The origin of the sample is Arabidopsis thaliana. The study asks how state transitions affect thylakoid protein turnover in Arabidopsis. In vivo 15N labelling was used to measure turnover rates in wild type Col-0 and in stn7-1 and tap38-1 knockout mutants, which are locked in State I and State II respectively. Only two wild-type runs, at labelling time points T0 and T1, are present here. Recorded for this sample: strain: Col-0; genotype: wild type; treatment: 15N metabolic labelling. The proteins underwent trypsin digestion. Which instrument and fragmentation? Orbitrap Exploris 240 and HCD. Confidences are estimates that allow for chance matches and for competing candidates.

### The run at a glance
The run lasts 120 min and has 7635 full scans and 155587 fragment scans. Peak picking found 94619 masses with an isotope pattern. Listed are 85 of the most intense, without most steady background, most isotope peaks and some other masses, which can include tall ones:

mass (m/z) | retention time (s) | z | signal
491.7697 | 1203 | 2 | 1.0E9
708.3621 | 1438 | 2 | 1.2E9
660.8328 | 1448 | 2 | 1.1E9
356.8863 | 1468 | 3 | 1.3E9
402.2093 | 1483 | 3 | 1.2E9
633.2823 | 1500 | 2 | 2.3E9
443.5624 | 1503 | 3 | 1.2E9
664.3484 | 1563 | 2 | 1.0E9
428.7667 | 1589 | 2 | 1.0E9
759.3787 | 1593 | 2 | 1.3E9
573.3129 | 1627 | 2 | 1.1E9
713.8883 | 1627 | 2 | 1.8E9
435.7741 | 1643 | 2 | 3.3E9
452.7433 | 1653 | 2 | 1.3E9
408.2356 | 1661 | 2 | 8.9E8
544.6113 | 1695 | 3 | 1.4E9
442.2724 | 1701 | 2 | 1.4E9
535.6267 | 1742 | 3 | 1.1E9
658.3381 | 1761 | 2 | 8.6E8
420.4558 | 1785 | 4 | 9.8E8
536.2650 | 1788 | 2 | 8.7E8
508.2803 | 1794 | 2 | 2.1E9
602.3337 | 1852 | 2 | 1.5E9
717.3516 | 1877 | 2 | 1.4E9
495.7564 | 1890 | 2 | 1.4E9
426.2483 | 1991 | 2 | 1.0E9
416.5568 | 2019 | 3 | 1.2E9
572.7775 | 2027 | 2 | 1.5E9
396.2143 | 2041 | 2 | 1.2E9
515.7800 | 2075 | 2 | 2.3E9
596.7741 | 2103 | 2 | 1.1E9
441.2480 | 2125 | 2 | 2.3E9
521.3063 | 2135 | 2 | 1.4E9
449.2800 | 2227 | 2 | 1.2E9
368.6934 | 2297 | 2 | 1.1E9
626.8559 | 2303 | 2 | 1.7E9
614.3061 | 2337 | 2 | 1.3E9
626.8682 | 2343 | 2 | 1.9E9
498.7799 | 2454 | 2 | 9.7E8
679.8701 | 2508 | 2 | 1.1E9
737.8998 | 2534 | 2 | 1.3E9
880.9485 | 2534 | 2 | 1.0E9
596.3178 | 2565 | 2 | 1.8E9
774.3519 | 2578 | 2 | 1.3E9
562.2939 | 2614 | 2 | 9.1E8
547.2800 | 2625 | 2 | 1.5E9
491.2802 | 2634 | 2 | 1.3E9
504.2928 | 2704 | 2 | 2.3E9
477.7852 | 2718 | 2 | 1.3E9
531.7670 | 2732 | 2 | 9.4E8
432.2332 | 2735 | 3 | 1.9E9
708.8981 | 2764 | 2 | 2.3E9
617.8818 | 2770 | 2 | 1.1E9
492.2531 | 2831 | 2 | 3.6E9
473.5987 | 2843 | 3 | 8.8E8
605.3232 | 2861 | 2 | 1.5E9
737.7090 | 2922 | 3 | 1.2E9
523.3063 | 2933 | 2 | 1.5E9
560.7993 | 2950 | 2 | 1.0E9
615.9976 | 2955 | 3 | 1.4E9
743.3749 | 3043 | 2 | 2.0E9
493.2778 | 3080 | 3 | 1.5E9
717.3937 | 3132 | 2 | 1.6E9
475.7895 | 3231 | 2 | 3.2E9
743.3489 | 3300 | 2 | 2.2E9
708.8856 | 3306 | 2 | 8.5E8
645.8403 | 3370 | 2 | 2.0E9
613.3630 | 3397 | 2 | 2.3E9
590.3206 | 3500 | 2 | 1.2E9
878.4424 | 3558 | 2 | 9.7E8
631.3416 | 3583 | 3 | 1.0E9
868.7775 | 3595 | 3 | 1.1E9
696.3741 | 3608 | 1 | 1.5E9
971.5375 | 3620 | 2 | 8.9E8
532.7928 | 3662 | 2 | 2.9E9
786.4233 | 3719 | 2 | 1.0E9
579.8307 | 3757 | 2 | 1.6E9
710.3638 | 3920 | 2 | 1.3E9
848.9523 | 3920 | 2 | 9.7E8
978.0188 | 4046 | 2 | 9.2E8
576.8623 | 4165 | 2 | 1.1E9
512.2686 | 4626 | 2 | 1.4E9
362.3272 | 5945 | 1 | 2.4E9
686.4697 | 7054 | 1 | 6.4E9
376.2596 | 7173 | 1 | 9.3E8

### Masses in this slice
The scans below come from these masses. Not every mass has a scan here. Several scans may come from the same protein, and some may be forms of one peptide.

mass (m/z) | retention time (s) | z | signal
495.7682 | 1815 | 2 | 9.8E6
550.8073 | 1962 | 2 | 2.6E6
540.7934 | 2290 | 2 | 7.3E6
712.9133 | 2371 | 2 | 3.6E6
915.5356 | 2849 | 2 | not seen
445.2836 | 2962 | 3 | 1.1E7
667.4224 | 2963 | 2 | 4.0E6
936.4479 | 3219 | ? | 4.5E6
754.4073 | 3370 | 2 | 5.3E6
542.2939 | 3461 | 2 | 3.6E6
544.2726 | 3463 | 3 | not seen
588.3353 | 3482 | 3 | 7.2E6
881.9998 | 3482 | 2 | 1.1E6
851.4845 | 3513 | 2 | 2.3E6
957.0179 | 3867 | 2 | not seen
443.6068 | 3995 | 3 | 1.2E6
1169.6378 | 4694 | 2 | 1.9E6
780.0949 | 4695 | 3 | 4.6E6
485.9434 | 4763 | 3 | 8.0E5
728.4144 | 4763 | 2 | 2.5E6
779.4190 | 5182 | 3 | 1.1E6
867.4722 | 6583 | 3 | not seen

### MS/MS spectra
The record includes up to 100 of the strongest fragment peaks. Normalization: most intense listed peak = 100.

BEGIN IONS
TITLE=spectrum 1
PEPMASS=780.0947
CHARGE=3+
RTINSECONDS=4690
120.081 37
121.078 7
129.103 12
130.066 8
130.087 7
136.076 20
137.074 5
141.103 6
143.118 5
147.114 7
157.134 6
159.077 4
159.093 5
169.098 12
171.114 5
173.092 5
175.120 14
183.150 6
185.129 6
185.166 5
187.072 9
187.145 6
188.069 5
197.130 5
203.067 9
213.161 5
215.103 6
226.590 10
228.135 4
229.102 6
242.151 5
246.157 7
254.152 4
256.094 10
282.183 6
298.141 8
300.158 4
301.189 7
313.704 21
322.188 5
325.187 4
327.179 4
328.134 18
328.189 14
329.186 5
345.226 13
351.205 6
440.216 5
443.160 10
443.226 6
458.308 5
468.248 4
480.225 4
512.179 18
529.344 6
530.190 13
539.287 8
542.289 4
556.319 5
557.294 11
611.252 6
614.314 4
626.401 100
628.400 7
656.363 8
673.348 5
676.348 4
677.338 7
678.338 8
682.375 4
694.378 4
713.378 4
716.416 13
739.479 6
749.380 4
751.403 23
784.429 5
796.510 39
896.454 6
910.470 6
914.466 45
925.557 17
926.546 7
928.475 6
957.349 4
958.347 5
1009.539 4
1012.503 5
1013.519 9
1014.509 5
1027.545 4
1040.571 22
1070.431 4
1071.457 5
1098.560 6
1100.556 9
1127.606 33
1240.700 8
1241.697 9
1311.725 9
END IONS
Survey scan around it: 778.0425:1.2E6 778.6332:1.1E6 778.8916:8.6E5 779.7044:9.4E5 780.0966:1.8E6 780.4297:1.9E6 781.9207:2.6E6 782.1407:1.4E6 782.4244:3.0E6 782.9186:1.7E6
Ions assigned: y6 at 626.401; y8 at 796.510; y11 at 1127.606; y10 at 1040.571; y6++ at 313.704; y9 at 925.557; b3 at 328.189; y1 at 175.120; y3 at 345.226; b6 at 557.294; y13 at 1311.725; y12 isotope at 1241.697; y12 at 1240.700; b6-H2O at 539.287; b7 at 656.363; y2 at 246.157; internal LPA at 282.183; y7 at 739.479; b2 at 215.103; b11 at 928.475; b11-H2O at 910.470; y5 at 529.344; b9 at 784.429; y4 at 458.308; b12-H2O at 1009.539; internal AVG at 228.135; b5-H2O at 468.248; b8 at 713.378; internal DIA at 300.158; b12 at 1027.545
Match: VDIASAVGASGVALSDEGLPAIVAR - 99%
Protein: Probable transmembrane GTPase FZO-like, chloroplastic (FZL, Q1KPV0)

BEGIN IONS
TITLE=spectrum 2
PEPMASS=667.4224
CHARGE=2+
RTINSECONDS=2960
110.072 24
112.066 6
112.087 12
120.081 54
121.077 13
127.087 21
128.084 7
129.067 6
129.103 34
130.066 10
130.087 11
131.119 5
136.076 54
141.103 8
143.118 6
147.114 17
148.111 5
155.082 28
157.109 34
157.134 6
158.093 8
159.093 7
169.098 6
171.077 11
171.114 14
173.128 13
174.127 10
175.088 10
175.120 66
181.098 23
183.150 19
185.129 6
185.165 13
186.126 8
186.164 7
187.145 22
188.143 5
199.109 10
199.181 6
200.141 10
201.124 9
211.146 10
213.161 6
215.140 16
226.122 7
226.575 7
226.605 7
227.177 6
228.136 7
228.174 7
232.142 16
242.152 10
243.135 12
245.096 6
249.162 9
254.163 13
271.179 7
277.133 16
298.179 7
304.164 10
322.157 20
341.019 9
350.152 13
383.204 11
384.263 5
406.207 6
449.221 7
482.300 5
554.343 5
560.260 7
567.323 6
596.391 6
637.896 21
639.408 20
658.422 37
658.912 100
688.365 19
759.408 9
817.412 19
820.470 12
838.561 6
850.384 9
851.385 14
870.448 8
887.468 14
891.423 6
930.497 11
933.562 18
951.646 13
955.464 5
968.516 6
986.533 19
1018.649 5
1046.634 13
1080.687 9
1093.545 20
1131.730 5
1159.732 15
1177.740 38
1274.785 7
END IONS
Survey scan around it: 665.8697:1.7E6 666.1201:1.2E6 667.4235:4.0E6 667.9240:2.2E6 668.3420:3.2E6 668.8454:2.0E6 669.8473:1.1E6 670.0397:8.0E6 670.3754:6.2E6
Ions assigned: parent-NH3++ at 658.912; y1 at 175.120; y11 at 1177.740; parent-H2O++ at 658.422; y1-H2O at 157.109; b9 at 933.562; b11 at 1159.732; b10 at 1046.634; y9 at 951.646; b2 at 254.163; imm(R-NH3) at 112.087; b8 at 820.470; b3 at 383.204; y10 at 1080.687; y1-NH3 at 158.093; y2-NH3 at 271.179; b5 at 567.323; y8 at 838.561; y7++ at 384.263; a11 at 1131.730; a10 at 1018.649
Match: RPELAVPGLLLR - 99%
Protein: Probable transmembrane GTPase FZO-like, chloroplastic (FZL, Q1KPV0)

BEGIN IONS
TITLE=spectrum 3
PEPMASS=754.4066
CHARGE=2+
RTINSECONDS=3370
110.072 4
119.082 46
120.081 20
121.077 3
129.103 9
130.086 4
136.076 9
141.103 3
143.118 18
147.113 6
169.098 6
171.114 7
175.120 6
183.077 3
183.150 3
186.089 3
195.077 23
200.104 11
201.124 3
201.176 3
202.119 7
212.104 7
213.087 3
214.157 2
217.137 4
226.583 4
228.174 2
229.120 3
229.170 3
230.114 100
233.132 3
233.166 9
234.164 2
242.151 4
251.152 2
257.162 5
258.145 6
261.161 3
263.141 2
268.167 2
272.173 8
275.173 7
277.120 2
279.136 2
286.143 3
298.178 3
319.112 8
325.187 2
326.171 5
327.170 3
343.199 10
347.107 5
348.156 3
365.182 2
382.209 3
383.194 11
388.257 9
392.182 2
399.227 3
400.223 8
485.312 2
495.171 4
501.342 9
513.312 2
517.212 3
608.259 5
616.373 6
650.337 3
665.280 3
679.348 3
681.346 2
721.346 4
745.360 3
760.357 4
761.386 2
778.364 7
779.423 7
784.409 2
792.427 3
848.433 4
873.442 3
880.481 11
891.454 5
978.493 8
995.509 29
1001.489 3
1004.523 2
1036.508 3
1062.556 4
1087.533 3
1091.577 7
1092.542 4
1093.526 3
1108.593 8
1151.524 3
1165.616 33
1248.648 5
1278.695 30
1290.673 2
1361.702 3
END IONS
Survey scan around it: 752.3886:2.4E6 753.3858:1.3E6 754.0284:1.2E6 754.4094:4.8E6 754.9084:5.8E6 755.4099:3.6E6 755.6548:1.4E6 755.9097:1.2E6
Ions assigned: b2 at 230.114; y10 at 1165.616; y11 at 1278.695; y8 at 995.509; internal LG-CO at 143.118; y7 at 880.481; b4-NH3 at 383.194; b3 at 343.199; y4 at 501.342; y1-H2O at 129.103; y3 at 388.257; imm(Y) at 136.076; b4 at 400.223; y9 at 1108.593; a2 at 202.119; y2 at 275.173; b2-H2O at 212.104; internal LG at 171.114; y5 at 616.373; y1 at 147.113; y2-NH3 at 258.145; y2-H2O at 257.162; b3-NH3 at 326.171; y1-NH3 at 130.086; internal DTYD at 495.171; internal QL at 242.151; b12 at 1361.702; b2-NH3 at 213.087; internal LGID at 399.227; b4-H2O at 382.209; internal ID at 229.120; internal GID at 286.143; internal ID-CO at 201.124; internal YDL at 392.182; internal QL-CO at 214.157; b3-H2O at 325.187
Match: TQLGIDTYDLLQK - 99%
Protein: Probable transmembrane GTPase FZO-like, chloroplastic (FZL, Q1KPV0)

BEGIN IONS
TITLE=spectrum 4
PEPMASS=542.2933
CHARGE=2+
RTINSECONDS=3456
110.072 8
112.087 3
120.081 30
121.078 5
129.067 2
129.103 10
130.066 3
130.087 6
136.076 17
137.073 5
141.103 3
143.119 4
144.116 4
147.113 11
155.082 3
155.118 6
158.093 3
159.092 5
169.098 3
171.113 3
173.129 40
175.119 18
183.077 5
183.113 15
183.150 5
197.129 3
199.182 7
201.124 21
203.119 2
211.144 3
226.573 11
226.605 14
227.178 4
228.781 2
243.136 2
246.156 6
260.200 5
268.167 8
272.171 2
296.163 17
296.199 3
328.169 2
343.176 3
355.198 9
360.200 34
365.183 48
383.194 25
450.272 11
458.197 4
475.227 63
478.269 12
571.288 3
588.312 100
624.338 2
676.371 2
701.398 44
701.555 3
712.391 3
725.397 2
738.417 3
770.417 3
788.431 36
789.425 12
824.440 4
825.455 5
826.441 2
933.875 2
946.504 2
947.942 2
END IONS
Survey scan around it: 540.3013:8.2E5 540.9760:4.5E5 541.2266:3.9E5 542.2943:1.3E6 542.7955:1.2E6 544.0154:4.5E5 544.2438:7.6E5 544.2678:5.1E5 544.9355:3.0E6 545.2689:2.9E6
Ions assigned: y5 at 588.312; y4 at 475.227; b4-H2O at 365.183; y6 at 701.398; internal LS-CO at 173.129; y7 at 788.431; y3 at 360.200; b4 at 383.194; internal LS at 201.124; y1 at 175.119; b3 at 296.163; internal LS-H2O at 183.113; b5-H2O at 478.269; a4 at 355.198; a3 at 268.167; internal LI-CO at 199.182; y2 at 246.156; b2 at 183.077; internal LI at 227.178; y4-NH3 at 458.197; y5-NH3 at 571.288; a2 at 155.082; y7-H2O at 770.417; y1-NH3 at 158.093; imm(R-NH3) at 112.087; y3-NH3 at 343.176
Match: [-17.0265]-QALSLIDNAR - 99%
Protein: Probable transmembrane GTPase FZO-like, chloroplastic (FZL, Q1KPV0)

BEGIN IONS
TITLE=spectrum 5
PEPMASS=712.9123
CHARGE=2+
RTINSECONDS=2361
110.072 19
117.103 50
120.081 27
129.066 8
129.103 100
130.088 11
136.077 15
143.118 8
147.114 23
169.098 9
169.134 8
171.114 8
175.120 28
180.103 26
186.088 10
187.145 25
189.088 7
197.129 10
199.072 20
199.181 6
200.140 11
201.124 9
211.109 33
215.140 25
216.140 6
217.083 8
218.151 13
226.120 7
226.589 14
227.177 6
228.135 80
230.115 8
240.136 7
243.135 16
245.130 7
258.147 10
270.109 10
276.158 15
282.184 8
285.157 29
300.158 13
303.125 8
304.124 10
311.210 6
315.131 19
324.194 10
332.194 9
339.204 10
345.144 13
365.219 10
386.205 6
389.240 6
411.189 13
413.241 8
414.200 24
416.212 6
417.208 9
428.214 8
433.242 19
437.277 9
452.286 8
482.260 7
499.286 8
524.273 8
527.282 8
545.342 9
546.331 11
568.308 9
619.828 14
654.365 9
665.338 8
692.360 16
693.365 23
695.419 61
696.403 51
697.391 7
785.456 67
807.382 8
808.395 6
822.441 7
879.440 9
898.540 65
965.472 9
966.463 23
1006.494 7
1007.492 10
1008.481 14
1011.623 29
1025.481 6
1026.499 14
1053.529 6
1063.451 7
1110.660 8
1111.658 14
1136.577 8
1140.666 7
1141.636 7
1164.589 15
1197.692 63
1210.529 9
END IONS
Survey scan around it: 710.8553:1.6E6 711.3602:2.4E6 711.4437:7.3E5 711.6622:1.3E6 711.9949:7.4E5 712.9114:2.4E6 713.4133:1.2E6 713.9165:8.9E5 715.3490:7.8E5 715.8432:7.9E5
Ions assigned: y1-H2O at 129.103; b2 at 228.135; y8 at 785.456; y9 at 898.540; y12 at 1197.692; y7-H2O at 696.403; b2-NH3 at 211.109; b3 at 285.157; y10 at 1011.623; b4 at 414.200; y1 at 147.114; internal QGE at 315.131; y4 at 433.242; internal GEI at 300.158; y2 at 218.151; y1-NH3 at 130.088; y5 at 546.331; a2 at 200.140; y3 at 332.194; internal PALTNA at 568.308; y2-NH3 at 201.124; y13-H2O++ at 654.365; internal LAP at 282.184; b5 at 527.282; internal QGEI at 428.214; a5 at 499.286; internal GEIL at 413.241; y11 at 1140.666; y7-NH3 at 697.391; internal APA at 240.136; y4-NH3 at 416.212; a4 at 386.205
Match: VQGEILAPALTNAK - 99%
Protein: Probable transmembrane GTPase FZO-like, chloroplastic (FZL, Q1KPV0)

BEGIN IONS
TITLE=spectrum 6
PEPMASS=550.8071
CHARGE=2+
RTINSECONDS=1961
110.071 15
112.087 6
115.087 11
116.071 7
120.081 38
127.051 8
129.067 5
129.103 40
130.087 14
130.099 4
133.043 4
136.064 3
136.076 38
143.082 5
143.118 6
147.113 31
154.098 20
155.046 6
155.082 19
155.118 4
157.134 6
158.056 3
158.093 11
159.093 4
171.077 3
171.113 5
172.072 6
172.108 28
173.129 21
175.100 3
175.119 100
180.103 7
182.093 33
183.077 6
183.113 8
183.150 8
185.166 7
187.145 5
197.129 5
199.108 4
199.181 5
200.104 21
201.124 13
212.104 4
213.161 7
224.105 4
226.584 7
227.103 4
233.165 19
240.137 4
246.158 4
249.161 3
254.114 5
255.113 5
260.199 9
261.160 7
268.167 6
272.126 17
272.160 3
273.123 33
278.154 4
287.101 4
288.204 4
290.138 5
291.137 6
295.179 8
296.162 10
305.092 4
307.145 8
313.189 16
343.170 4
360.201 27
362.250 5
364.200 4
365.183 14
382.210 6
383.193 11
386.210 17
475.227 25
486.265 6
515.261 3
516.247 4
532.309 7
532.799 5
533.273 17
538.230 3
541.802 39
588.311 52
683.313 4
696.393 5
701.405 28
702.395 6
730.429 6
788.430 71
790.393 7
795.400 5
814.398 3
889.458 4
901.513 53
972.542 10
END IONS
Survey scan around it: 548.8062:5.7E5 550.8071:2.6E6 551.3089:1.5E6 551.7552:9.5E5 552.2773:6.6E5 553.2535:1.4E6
Compared with scan 4, the neutral mass is about 17.03 Da heavier. Shared peaks include scan 4's y1, y2, y3, y4, y5, y6 and y7. Moved by the same mass: that scan's b2 to 200.104, b3 to 313.189.
Ions assigned: y1 at 175.119; y7 at 788.430; y8 at 901.513; y5 at 588.311; parent-H2O++ at 541.802; b2-H2O at 182.093; y6 at 701.405; a2 at 172.108; y3 at 360.201; y4 at 475.227; internal LS-CO at 173.129; b2 at 200.104; y7-NH3++ at 386.210; b3 at 313.189; internal LS at 201.124; b4-NH3 at 383.193; y1-NH3 at 158.093; y9 at 972.542; b3-NH3 at 296.162; internal LS-H2O at 183.113; b3-H2O at 295.179; b4-H2O at 382.210; b2-NH3 at 183.077; imm(R-NH3) at 112.087; y2 at 246.158; y3-NH3 at 343.170; internal ALS at 272.160
Match: QALSLIDNAR - 99%
Protein: Probable transmembrane GTPase FZO-like, chloroplastic (FZL, Q1KPV0)

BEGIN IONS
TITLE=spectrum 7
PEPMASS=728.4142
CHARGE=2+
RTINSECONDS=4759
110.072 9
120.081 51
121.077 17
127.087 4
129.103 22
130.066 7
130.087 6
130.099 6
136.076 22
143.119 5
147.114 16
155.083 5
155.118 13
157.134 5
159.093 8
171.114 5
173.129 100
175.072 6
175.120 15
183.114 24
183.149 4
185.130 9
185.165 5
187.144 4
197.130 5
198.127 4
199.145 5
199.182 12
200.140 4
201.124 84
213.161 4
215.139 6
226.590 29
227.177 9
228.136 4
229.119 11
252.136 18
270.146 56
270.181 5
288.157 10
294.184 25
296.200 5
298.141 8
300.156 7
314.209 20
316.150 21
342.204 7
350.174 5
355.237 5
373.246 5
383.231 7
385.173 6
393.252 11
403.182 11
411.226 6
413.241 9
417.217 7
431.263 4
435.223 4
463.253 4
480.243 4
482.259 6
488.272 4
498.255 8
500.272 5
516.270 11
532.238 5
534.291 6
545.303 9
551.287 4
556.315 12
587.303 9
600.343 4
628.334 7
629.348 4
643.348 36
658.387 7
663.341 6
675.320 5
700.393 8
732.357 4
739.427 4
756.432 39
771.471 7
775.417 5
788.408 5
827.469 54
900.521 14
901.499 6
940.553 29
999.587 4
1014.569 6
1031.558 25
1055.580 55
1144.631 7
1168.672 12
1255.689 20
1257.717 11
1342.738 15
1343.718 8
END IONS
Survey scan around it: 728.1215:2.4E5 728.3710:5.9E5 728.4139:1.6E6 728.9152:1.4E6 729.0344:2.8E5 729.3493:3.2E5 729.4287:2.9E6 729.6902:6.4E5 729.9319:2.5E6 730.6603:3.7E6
Ions assigned: a2 at 173.129; b2 at 201.124; b3-H2O at 270.146; y9 at 1055.580; y7 at 827.469; imm(F) at 120.081; y6 at 756.432; y5 at 643.348; y8 at 940.553; y2 at 294.184; b2-H2O at 183.114; imm(Y) at 136.076; y1-H2O at 129.103; internal SLD at 316.150; y11 at 1255.689; y1 at 147.114; y12 at 1342.738; y4 at 556.315; y10 at 1168.672; internal LD at 229.119; b5 at 516.270; internal SSLD at 403.182; y3 at 393.252; b3 at 288.157; internal LDLA at 413.241; internal LA at 185.130; internal SLD-H2O at 298.141; b5-H2O at 498.255; b7 at 700.393; b4-H2O at 383.231; internal DLA at 300.156; b11-H2O at 1144.631; internal LDL at 342.204; y1-NH3 at 130.087; internal SS at 175.072; internal SYV at 350.174; internal LA-CO at 157.134; a5 at 488.272; internal AISY at 435.223; b6 at 629.348
Match: LSSLDLAISYVFK - 99%
Protein: Probable transmembrane GTPase FZO-like, chloroplastic (FZL, Q1KPV0)

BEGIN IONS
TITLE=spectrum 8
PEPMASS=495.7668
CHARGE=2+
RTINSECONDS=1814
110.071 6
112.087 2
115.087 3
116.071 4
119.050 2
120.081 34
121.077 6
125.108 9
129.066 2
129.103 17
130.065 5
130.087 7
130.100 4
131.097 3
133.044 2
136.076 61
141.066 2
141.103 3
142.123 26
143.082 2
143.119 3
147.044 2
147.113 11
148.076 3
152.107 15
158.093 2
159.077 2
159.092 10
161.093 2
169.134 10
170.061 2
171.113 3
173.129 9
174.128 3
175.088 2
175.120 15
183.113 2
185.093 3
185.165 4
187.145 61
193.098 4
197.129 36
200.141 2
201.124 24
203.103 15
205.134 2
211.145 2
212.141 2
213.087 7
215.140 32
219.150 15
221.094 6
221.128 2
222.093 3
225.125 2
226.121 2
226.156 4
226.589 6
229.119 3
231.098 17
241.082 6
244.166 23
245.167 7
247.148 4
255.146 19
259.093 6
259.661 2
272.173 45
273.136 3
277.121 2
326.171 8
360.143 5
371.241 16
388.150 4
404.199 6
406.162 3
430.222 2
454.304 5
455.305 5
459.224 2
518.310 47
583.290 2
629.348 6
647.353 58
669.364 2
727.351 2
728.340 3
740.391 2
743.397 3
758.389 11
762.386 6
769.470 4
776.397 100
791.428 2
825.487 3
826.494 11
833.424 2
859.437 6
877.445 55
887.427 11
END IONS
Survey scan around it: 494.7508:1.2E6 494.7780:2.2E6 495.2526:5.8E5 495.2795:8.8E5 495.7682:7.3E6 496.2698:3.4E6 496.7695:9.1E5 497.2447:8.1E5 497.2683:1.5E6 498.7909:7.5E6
Ions assigned: y6 at 776.397; a2 at 187.145; y5 at 647.353; y7 at 877.445; y4 at 518.310; y2 at 272.173; b2-H2O at 197.129; imm(F) at 120.081; b2 at 215.140; y2-NH3 at 255.146; internal TE at 231.098; y3 at 371.241; y1 at 175.120; internal TE-CO at 203.103; y6-H2O at 758.389; b3-H2O at 326.171; internal TE-H2O at 213.087; y7-H2O at 859.437; internal EE at 259.093; internal EE-H2O at 241.082; y5-H2O at 629.348; internal TEE at 360.143; internal EEF-H2O at 388.150; internal EEF at 406.162; y1-NH3 at 158.093; imm(R-NH3) at 112.087; y7-H2O++ at 430.222; internal EF at 277.121; y4++ at 259.661
Match: LTEEFVPR - 99%
Protein: Probable transmembrane GTPase FZO-like, chloroplastic (FZL, Q1KPV0)

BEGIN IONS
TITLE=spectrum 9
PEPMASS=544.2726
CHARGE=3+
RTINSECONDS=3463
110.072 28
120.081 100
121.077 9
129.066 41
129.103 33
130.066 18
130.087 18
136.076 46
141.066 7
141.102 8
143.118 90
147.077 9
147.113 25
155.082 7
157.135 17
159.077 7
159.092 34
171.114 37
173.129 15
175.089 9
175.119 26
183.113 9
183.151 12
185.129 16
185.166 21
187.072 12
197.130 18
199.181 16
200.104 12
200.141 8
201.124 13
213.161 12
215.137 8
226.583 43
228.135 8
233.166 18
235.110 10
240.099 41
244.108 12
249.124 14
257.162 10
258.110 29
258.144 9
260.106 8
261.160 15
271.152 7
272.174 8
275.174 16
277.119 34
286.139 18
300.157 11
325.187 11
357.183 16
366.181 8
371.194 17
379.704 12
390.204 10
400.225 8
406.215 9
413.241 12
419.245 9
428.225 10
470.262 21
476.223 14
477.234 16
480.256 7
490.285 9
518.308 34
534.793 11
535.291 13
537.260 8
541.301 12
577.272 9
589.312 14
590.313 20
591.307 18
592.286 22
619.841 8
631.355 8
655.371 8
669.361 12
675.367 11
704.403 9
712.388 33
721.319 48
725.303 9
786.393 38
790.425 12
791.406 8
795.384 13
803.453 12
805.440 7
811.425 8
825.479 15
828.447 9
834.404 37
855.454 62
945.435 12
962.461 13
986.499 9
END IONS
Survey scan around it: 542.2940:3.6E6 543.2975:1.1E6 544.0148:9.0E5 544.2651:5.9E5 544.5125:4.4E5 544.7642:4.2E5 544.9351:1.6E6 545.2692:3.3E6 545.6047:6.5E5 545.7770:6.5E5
Ions assigned: a2 at 143.118; y6 at 721.319; b2 at 171.114; y7 at 834.404; y1-H2O at 129.103; internal ADA at 258.110; y1 at 147.113; y5 at 592.286; b5 at 470.262; y1-NH3 at 130.087; b3 at 286.139; internal QLE at 371.194; y2 at 275.174; b4 at 357.183; y8 at 962.461; b7 at 669.361; b6 at 541.301; y8-NH3 at 945.435; internal DAL at 300.157; y2-H2O at 257.162; a3 at 258.144; y3 at 406.215; y9-NH3++ at 537.260
Match: VADALAQQLEDAMQK - 90%
Protein: Probable transmembrane GTPase FZO-like, chloroplastic (FZL, Q1KPV0)

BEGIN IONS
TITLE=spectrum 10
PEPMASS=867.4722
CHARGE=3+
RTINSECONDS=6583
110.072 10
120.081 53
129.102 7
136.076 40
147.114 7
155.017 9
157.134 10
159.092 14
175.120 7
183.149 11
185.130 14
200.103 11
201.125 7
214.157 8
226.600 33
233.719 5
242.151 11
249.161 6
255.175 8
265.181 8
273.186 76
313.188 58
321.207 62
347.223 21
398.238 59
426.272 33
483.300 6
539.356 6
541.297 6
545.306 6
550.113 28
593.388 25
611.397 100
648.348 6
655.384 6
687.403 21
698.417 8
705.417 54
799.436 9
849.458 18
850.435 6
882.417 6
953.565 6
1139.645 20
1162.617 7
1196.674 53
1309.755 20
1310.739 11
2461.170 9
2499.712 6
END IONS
Ions assigned: b6 at 611.397; b3 at 313.188; b4 at 426.272; b6-H2O at 593.388; b7-NH3++ at 347.223; b13 at 1309.755; b2 at 200.103; y1-H2O at 129.102; y1 at 147.114; b13++ at 655.384; b9 at 953.565; b5 at 483.300
Match: QAIIGKVN[+0.9840]KVADALAQQLEDAM[+15.9949]QK isolated at M+1 - 45%
Protein: Probable transmembrane GTPase FZO-like, chloroplastic (FZL, Q1KPV0), if the peptide is right

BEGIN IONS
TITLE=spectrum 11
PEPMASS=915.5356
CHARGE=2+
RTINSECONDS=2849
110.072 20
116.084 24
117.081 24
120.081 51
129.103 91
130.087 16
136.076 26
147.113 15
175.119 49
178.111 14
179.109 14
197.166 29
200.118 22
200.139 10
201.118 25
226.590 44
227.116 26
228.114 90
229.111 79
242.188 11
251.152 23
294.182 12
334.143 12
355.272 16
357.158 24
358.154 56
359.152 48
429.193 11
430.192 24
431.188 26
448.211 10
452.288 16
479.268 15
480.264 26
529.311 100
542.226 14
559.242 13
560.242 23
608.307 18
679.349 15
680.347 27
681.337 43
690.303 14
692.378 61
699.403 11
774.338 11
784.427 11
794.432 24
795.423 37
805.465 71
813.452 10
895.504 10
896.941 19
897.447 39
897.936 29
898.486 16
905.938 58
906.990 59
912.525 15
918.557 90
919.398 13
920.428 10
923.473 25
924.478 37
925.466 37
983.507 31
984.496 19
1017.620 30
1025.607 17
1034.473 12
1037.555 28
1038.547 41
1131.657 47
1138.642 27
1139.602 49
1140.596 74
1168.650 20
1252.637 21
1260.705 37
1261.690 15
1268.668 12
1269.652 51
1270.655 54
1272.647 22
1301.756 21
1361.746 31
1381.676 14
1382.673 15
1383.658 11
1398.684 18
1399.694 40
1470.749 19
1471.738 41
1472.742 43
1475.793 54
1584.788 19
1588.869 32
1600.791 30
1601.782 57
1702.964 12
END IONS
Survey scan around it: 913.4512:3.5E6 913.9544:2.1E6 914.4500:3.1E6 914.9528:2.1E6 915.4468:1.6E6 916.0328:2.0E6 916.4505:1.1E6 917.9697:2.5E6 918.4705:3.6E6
Ions assigned: y5 at 529.311; y8 at 918.557; y7 at 805.465; y6 at 692.378; y13 at 1475.793; y1 at 175.119; y10 at 1131.657; y11 at 1260.705; y14 at 1588.869; y12 at 1361.746; y9 at 1017.620; imm(Y) at 136.076; b11 at 1301.756; b9 at 1025.607; b3 at 355.272; b4-NH3 at 452.288; b8 at 912.525; b2 at 242.188; b6 at 699.403; b8-NH3 at 895.504; b7 at 813.452
Match: KLLNTENVILYPVSAR - 99%
Protein: Probable transmembrane GTPase FZO-like, chloroplastic (FZL, Q1KPV0)

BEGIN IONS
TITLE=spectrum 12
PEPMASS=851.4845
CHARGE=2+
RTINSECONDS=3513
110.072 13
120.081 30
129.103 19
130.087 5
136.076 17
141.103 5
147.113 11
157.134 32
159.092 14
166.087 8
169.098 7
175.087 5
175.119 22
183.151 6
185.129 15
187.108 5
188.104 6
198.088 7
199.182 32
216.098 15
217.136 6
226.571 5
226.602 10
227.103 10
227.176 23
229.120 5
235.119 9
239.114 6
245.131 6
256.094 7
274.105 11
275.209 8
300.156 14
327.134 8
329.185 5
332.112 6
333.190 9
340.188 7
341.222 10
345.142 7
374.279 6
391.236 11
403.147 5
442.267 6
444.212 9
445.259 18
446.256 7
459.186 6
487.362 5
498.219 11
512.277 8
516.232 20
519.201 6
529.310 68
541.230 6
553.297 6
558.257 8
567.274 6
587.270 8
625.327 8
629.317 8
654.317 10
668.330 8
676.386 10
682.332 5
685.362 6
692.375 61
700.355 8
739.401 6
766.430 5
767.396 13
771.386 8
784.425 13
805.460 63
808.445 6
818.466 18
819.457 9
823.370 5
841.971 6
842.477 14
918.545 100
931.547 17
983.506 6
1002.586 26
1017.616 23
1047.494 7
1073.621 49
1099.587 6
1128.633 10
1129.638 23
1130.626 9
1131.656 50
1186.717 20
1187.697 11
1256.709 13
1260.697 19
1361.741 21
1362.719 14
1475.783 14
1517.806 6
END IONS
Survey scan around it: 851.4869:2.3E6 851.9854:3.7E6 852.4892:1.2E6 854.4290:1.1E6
Relative to scan 11, the neutral mass is about 128.10 Da lighter. Shared peaks include that scan's y6, y7, y8, y9, y10, y11, y12 and y13. Moved by the same mass: that scan's b3 to 227.176 (b2 here), b7 to 685.362 (b6 here), b8 to 784.425 (b7 here).
Ions assigned: y8 at 918.545; y5 at 529.310; y7 at 805.460; y6 at 692.375; y10 at 1131.656; a2 at 199.182; b2 at 227.176; y9 at 1017.616; y1 at 175.119; y12 at 1361.741; y11 at 1260.697; imm(Y) at 136.076; internal NT at 216.098; parent-H2O++ at 842.477; y13 at 1475.783; b7 at 784.425; b7-NH3 at 767.396; b3 at 341.222; internal TENV at 444.212; y3 at 333.190; y5-NH3 at 512.277; b6-NH3 at 668.330; internal NT-H2O at 198.088; internal VS-H2O at 169.098; internal NTE at 345.142; b6 at 685.362; internal NT-CO at 188.104; b4 at 442.267; b5-H2O at 553.297; internal NTEN at 459.186; internal LNT at 329.185; internal VS at 187.108
Match: LLNTENVILYPVSAR - 99%
Protein: Probable transmembrane GTPase FZO-like, chloroplastic (FZL, Q1KPV0)

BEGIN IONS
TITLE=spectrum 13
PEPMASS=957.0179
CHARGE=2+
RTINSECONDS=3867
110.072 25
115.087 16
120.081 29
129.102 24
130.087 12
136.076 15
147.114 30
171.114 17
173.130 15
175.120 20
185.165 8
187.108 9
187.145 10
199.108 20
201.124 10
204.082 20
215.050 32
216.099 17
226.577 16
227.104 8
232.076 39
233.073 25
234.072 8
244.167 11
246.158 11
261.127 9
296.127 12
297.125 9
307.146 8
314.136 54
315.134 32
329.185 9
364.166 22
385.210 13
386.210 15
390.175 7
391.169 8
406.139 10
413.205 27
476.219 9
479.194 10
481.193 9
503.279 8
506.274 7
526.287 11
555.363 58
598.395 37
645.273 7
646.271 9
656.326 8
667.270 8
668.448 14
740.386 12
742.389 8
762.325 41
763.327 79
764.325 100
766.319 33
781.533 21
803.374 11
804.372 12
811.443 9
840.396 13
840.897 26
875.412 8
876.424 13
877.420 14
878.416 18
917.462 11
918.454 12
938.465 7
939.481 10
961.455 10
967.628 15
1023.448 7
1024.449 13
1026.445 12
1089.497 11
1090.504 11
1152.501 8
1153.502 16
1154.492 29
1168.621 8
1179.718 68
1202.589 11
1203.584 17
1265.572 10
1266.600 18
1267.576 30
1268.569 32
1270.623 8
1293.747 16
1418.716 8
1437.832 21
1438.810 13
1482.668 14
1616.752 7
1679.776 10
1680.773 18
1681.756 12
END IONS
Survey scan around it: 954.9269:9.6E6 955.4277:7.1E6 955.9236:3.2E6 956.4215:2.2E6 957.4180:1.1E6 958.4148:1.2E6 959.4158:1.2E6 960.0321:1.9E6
Ions assigned: y11 at 1179.718; y5 at 555.363; y7 at 781.533; y1 at 175.120; b2 at 216.099; y12 at 1293.747; y9 at 967.628; y6 at 668.448; y2 at 246.158; b3 at 329.185; b4 at 476.219
Match: NTLM[+15.9949]GSNPDSVLLPLVAR - 99%
Protein: Probable transmembrane GTPase FZO-like, chloroplastic (FZL, Q1KPV0)

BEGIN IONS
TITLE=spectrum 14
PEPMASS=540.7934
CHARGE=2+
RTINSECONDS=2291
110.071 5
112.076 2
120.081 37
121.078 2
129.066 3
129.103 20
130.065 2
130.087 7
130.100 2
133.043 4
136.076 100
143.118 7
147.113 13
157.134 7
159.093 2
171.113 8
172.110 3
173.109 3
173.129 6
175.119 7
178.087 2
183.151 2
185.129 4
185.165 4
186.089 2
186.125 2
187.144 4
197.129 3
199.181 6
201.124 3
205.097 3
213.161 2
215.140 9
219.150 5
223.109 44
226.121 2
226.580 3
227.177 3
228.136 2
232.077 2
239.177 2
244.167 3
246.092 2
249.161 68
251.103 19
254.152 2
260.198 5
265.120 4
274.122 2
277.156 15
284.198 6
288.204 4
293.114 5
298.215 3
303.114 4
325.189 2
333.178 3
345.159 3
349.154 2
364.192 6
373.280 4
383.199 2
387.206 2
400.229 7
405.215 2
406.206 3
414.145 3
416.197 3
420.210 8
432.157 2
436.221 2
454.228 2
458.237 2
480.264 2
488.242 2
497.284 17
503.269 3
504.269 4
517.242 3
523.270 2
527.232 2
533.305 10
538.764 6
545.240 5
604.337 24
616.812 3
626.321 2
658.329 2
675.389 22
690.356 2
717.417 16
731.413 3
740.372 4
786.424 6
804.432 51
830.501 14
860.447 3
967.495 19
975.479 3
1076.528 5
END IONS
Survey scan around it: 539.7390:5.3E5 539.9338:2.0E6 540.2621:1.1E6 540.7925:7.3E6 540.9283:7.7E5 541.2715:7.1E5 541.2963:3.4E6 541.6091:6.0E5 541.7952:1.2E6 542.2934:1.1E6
Ions assigned: imm(Y) at 136.076; a2 at 249.161; y7 at 804.432; y6 at 675.389; y1-H2O at 129.103; y8 at 967.495; b2 at 277.156; y1 at 147.113; y1-NH3 at 130.087; y7-H2O at 786.424; internal LL-CO at 199.181; internal YE at 293.114; y2 at 260.198; internal AAC[+57.0215] at 303.114; internal YE-CO at 265.120; y3 at 373.280; imm(C(cam)) at 133.043; internal LL at 227.177; internal AC[+57.0215]L at 345.159; internal AAC[+57.0215]L at 416.197; internal EAAC[+57.0215] at 432.157; internal AC[+57.0215] at 232.077; internal C[+57.0215]L at 274.122; internal C[+57.0215]LL at 387.206
Match: LYEAAC[+57.0215]LLK - 99%
Protein: Probable transmembrane GTPase FZO-like, chloroplastic (FZL, Q1KPV0)
Further peaks fit a co-eluting peptide: SYLIAISGEK, charge 2, m/z 540.80; its peaks: b2 at 251.103; y3 at 333.178; y4 at 420.210; y7 at 717.417; y8 at 830.501

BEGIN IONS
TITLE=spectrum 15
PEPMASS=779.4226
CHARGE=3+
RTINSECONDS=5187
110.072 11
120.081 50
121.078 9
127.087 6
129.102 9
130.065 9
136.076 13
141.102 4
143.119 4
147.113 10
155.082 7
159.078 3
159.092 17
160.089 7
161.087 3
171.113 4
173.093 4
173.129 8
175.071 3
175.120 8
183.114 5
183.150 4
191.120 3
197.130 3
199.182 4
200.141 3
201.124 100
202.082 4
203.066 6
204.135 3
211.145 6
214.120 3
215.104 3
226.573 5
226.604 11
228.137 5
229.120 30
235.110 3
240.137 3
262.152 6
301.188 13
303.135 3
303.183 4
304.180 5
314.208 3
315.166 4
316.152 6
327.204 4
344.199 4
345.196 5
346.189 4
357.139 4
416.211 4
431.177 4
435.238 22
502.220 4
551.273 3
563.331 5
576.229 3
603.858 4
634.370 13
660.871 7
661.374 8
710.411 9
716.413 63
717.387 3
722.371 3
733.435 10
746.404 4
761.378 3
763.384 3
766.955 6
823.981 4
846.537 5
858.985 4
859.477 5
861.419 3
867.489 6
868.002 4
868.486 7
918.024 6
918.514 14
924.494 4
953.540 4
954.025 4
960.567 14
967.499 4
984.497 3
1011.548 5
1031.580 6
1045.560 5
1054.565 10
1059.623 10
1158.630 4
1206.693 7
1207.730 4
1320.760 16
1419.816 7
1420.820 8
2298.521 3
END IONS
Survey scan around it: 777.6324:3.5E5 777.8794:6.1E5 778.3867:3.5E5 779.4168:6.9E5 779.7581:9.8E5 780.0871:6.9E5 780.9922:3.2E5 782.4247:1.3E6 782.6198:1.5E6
Ions assigned: a2 at 201.124; y6-NH3 at 716.413; imm(F) at 120.081; b2 at 229.120; y3 at 435.238; y11 at 1320.760; y8 at 960.567; imm(Y) at 136.076; y5 at 634.370; y19++ at 1054.565; y6 at 733.435; y9 at 1059.623; y12++ at 710.411; y12 isotope at 1420.820; y1 at 175.120; y11++ isotope at 661.374; internal AT-H2O at 155.082; y10 at 1206.693; y11++ at 660.871; y12 at 1419.816; internal SD at 203.066; y15++ at 867.489; b3 at 316.152; y16++ at 918.024; y13++ at 766.955; y4 at 563.331; y19-H2O++ at 1045.560; internal NL at 228.137; internal SN at 202.082; internal NLV at 327.204; internal VA-CO at 143.119; y14++ at 823.981; internal VA at 171.113; internal SNL at 315.166; b4 at 431.177; y10++ at 603.858; b5 at 502.220; y17++ at 953.540; y15-NH3++ at 858.985; internal AT at 173.093; internal VN at 214.120; internal AK at 200.141; internal SD-CO at 175.071
Match: DLSDATSNLVNFVNIVAKPYR - 99%
Protein: Probable transmembrane GTPase FZO-like, chloroplastic (FZL, Q1KPV0)

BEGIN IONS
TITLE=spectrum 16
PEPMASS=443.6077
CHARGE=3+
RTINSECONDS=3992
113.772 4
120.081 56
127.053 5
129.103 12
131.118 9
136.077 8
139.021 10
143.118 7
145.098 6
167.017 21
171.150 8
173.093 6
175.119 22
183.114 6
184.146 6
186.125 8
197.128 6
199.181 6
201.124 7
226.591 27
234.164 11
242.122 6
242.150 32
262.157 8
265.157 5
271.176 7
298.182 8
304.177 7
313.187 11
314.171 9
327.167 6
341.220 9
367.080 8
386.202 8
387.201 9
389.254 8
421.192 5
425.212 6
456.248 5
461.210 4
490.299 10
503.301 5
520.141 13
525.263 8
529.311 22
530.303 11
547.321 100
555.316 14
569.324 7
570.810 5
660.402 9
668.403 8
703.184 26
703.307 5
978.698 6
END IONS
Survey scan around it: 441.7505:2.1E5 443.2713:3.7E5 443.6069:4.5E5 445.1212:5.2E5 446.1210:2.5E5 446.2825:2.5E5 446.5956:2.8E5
Ions assigned: y5 at 547.321; b2 at 242.150; y5-H2O at 529.311; y1 at 175.119; b5 at 555.316; y5-NH3 at 530.303; y4 at 490.299; b3 at 341.220; internal VVD at 314.171; y6 at 660.402; b6 at 668.403; y3-H2O++ at 186.125; y3 at 389.254; y2-NH3 at 271.176; y5-H2O++ at 265.157
Match: LQVVDLIGTTLR isolated at M+1 - 99%
Protein: Probable transmembrane GTPase FZO-like, chloroplastic (FZL, Q1KPV0)

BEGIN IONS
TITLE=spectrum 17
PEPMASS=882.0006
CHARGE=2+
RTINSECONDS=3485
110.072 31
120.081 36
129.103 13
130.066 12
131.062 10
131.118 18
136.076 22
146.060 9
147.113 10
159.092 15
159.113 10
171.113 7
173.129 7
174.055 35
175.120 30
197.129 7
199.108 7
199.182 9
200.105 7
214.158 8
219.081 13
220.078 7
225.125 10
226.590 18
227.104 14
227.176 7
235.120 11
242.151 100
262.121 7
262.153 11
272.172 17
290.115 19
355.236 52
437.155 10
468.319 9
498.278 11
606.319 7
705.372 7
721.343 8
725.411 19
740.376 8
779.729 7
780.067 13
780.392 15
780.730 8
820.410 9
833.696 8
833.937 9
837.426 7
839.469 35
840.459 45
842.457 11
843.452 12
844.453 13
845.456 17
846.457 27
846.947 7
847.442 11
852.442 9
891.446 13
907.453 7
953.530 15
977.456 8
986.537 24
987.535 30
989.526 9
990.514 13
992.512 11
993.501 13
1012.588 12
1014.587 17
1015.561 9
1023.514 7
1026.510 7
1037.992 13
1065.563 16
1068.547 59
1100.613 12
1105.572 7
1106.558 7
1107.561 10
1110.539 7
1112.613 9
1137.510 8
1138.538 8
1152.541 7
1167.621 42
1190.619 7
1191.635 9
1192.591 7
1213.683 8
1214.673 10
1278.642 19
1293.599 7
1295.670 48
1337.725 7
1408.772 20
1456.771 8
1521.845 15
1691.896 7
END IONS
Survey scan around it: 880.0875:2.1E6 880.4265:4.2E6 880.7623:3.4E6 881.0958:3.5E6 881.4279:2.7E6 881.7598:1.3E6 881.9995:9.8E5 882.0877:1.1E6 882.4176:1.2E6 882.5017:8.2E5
Ions assigned: b2 at 242.151; y9 at 1068.547; b3 at 355.236; y11 at 1295.670; y10 at 1167.621; imm(H) at 110.072; y1 at 175.120; y12 at 1408.772; y11-NH3 at 1278.642; y6 at 725.411; y13 at 1521.845; y8 at 953.530; y4 at 498.278; y2 at 262.153; b2-NH3 at 225.125; b4 at 468.319; a2 at 214.158
Match: LQLLQVDIDNLHVSR - 99%
Protein: Probable transmembrane GTPase FZO-like, chloroplastic (FZL, Q1KPV0)

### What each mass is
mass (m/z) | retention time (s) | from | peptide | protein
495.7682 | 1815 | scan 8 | LTEEFVPR | FZL
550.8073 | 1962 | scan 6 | QALSLIDNAR | FZL
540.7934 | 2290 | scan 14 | LYEAAC[+57.0215]LLK | FZL
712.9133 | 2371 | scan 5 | VQGEILAPALTNAK | FZL
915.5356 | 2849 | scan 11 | KLLNTENVILYPVSAR | FZL
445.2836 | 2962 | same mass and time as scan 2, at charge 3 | RPELAVPGLLLR | FZL
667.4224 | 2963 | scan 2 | RPELAVPGLLLR | FZL
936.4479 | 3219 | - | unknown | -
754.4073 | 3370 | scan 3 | TQLGIDTYDLLQK | FZL
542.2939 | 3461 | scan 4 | [-17.0265]-QALSLIDNAR | FZL
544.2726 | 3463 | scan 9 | VADALAQQLEDAMQK | FZL
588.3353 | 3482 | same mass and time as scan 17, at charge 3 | LQLLQVDIDNLHVSR | FZL
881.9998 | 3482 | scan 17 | LQLLQVDIDNLHVSR | FZL
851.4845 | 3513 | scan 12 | LLNTENVILYPVSAR | FZL
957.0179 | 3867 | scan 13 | NTLM[+15.9949]GSNPDSVLLPLVAR | FZL
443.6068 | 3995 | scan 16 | LQVVDLIGTTLR isolated at M+1 | FZL
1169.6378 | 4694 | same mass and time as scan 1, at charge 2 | VDIASAVGASGVALSDEGLPAIVAR | FZL
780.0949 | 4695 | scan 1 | VDIASAVGASGVALSDEGLPAIVAR | FZL
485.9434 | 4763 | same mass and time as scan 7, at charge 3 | LSSLDLAISYVFK | FZL
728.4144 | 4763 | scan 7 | LSSLDLAISYVFK | FZL
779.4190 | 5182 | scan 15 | DLSDATSNLVNFVNIVAKPYR | FZL
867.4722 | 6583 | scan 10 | QAIIGKVN[+0.9840]KVADALAQQLEDAM[+15.9949]QK isolated at M+1 (only a guess) | FZL, if the peptide is right

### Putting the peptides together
- Scans 1, 2, 3, 4, 5, 6, 7, 8, 9, 11, 12, 13, 14, 15, 16 and 17: 15 peptides of Probable transmembrane GTPase FZO-like, chloroplastic (FZL, Q1KPV0). These scans cover residues 73-84, 124-132, 147-189, 440-447, 508-523, 637-671, 684-697, 734-746, 834-869 and 893-907 of its 912 residues. Scan 10 may belong here too.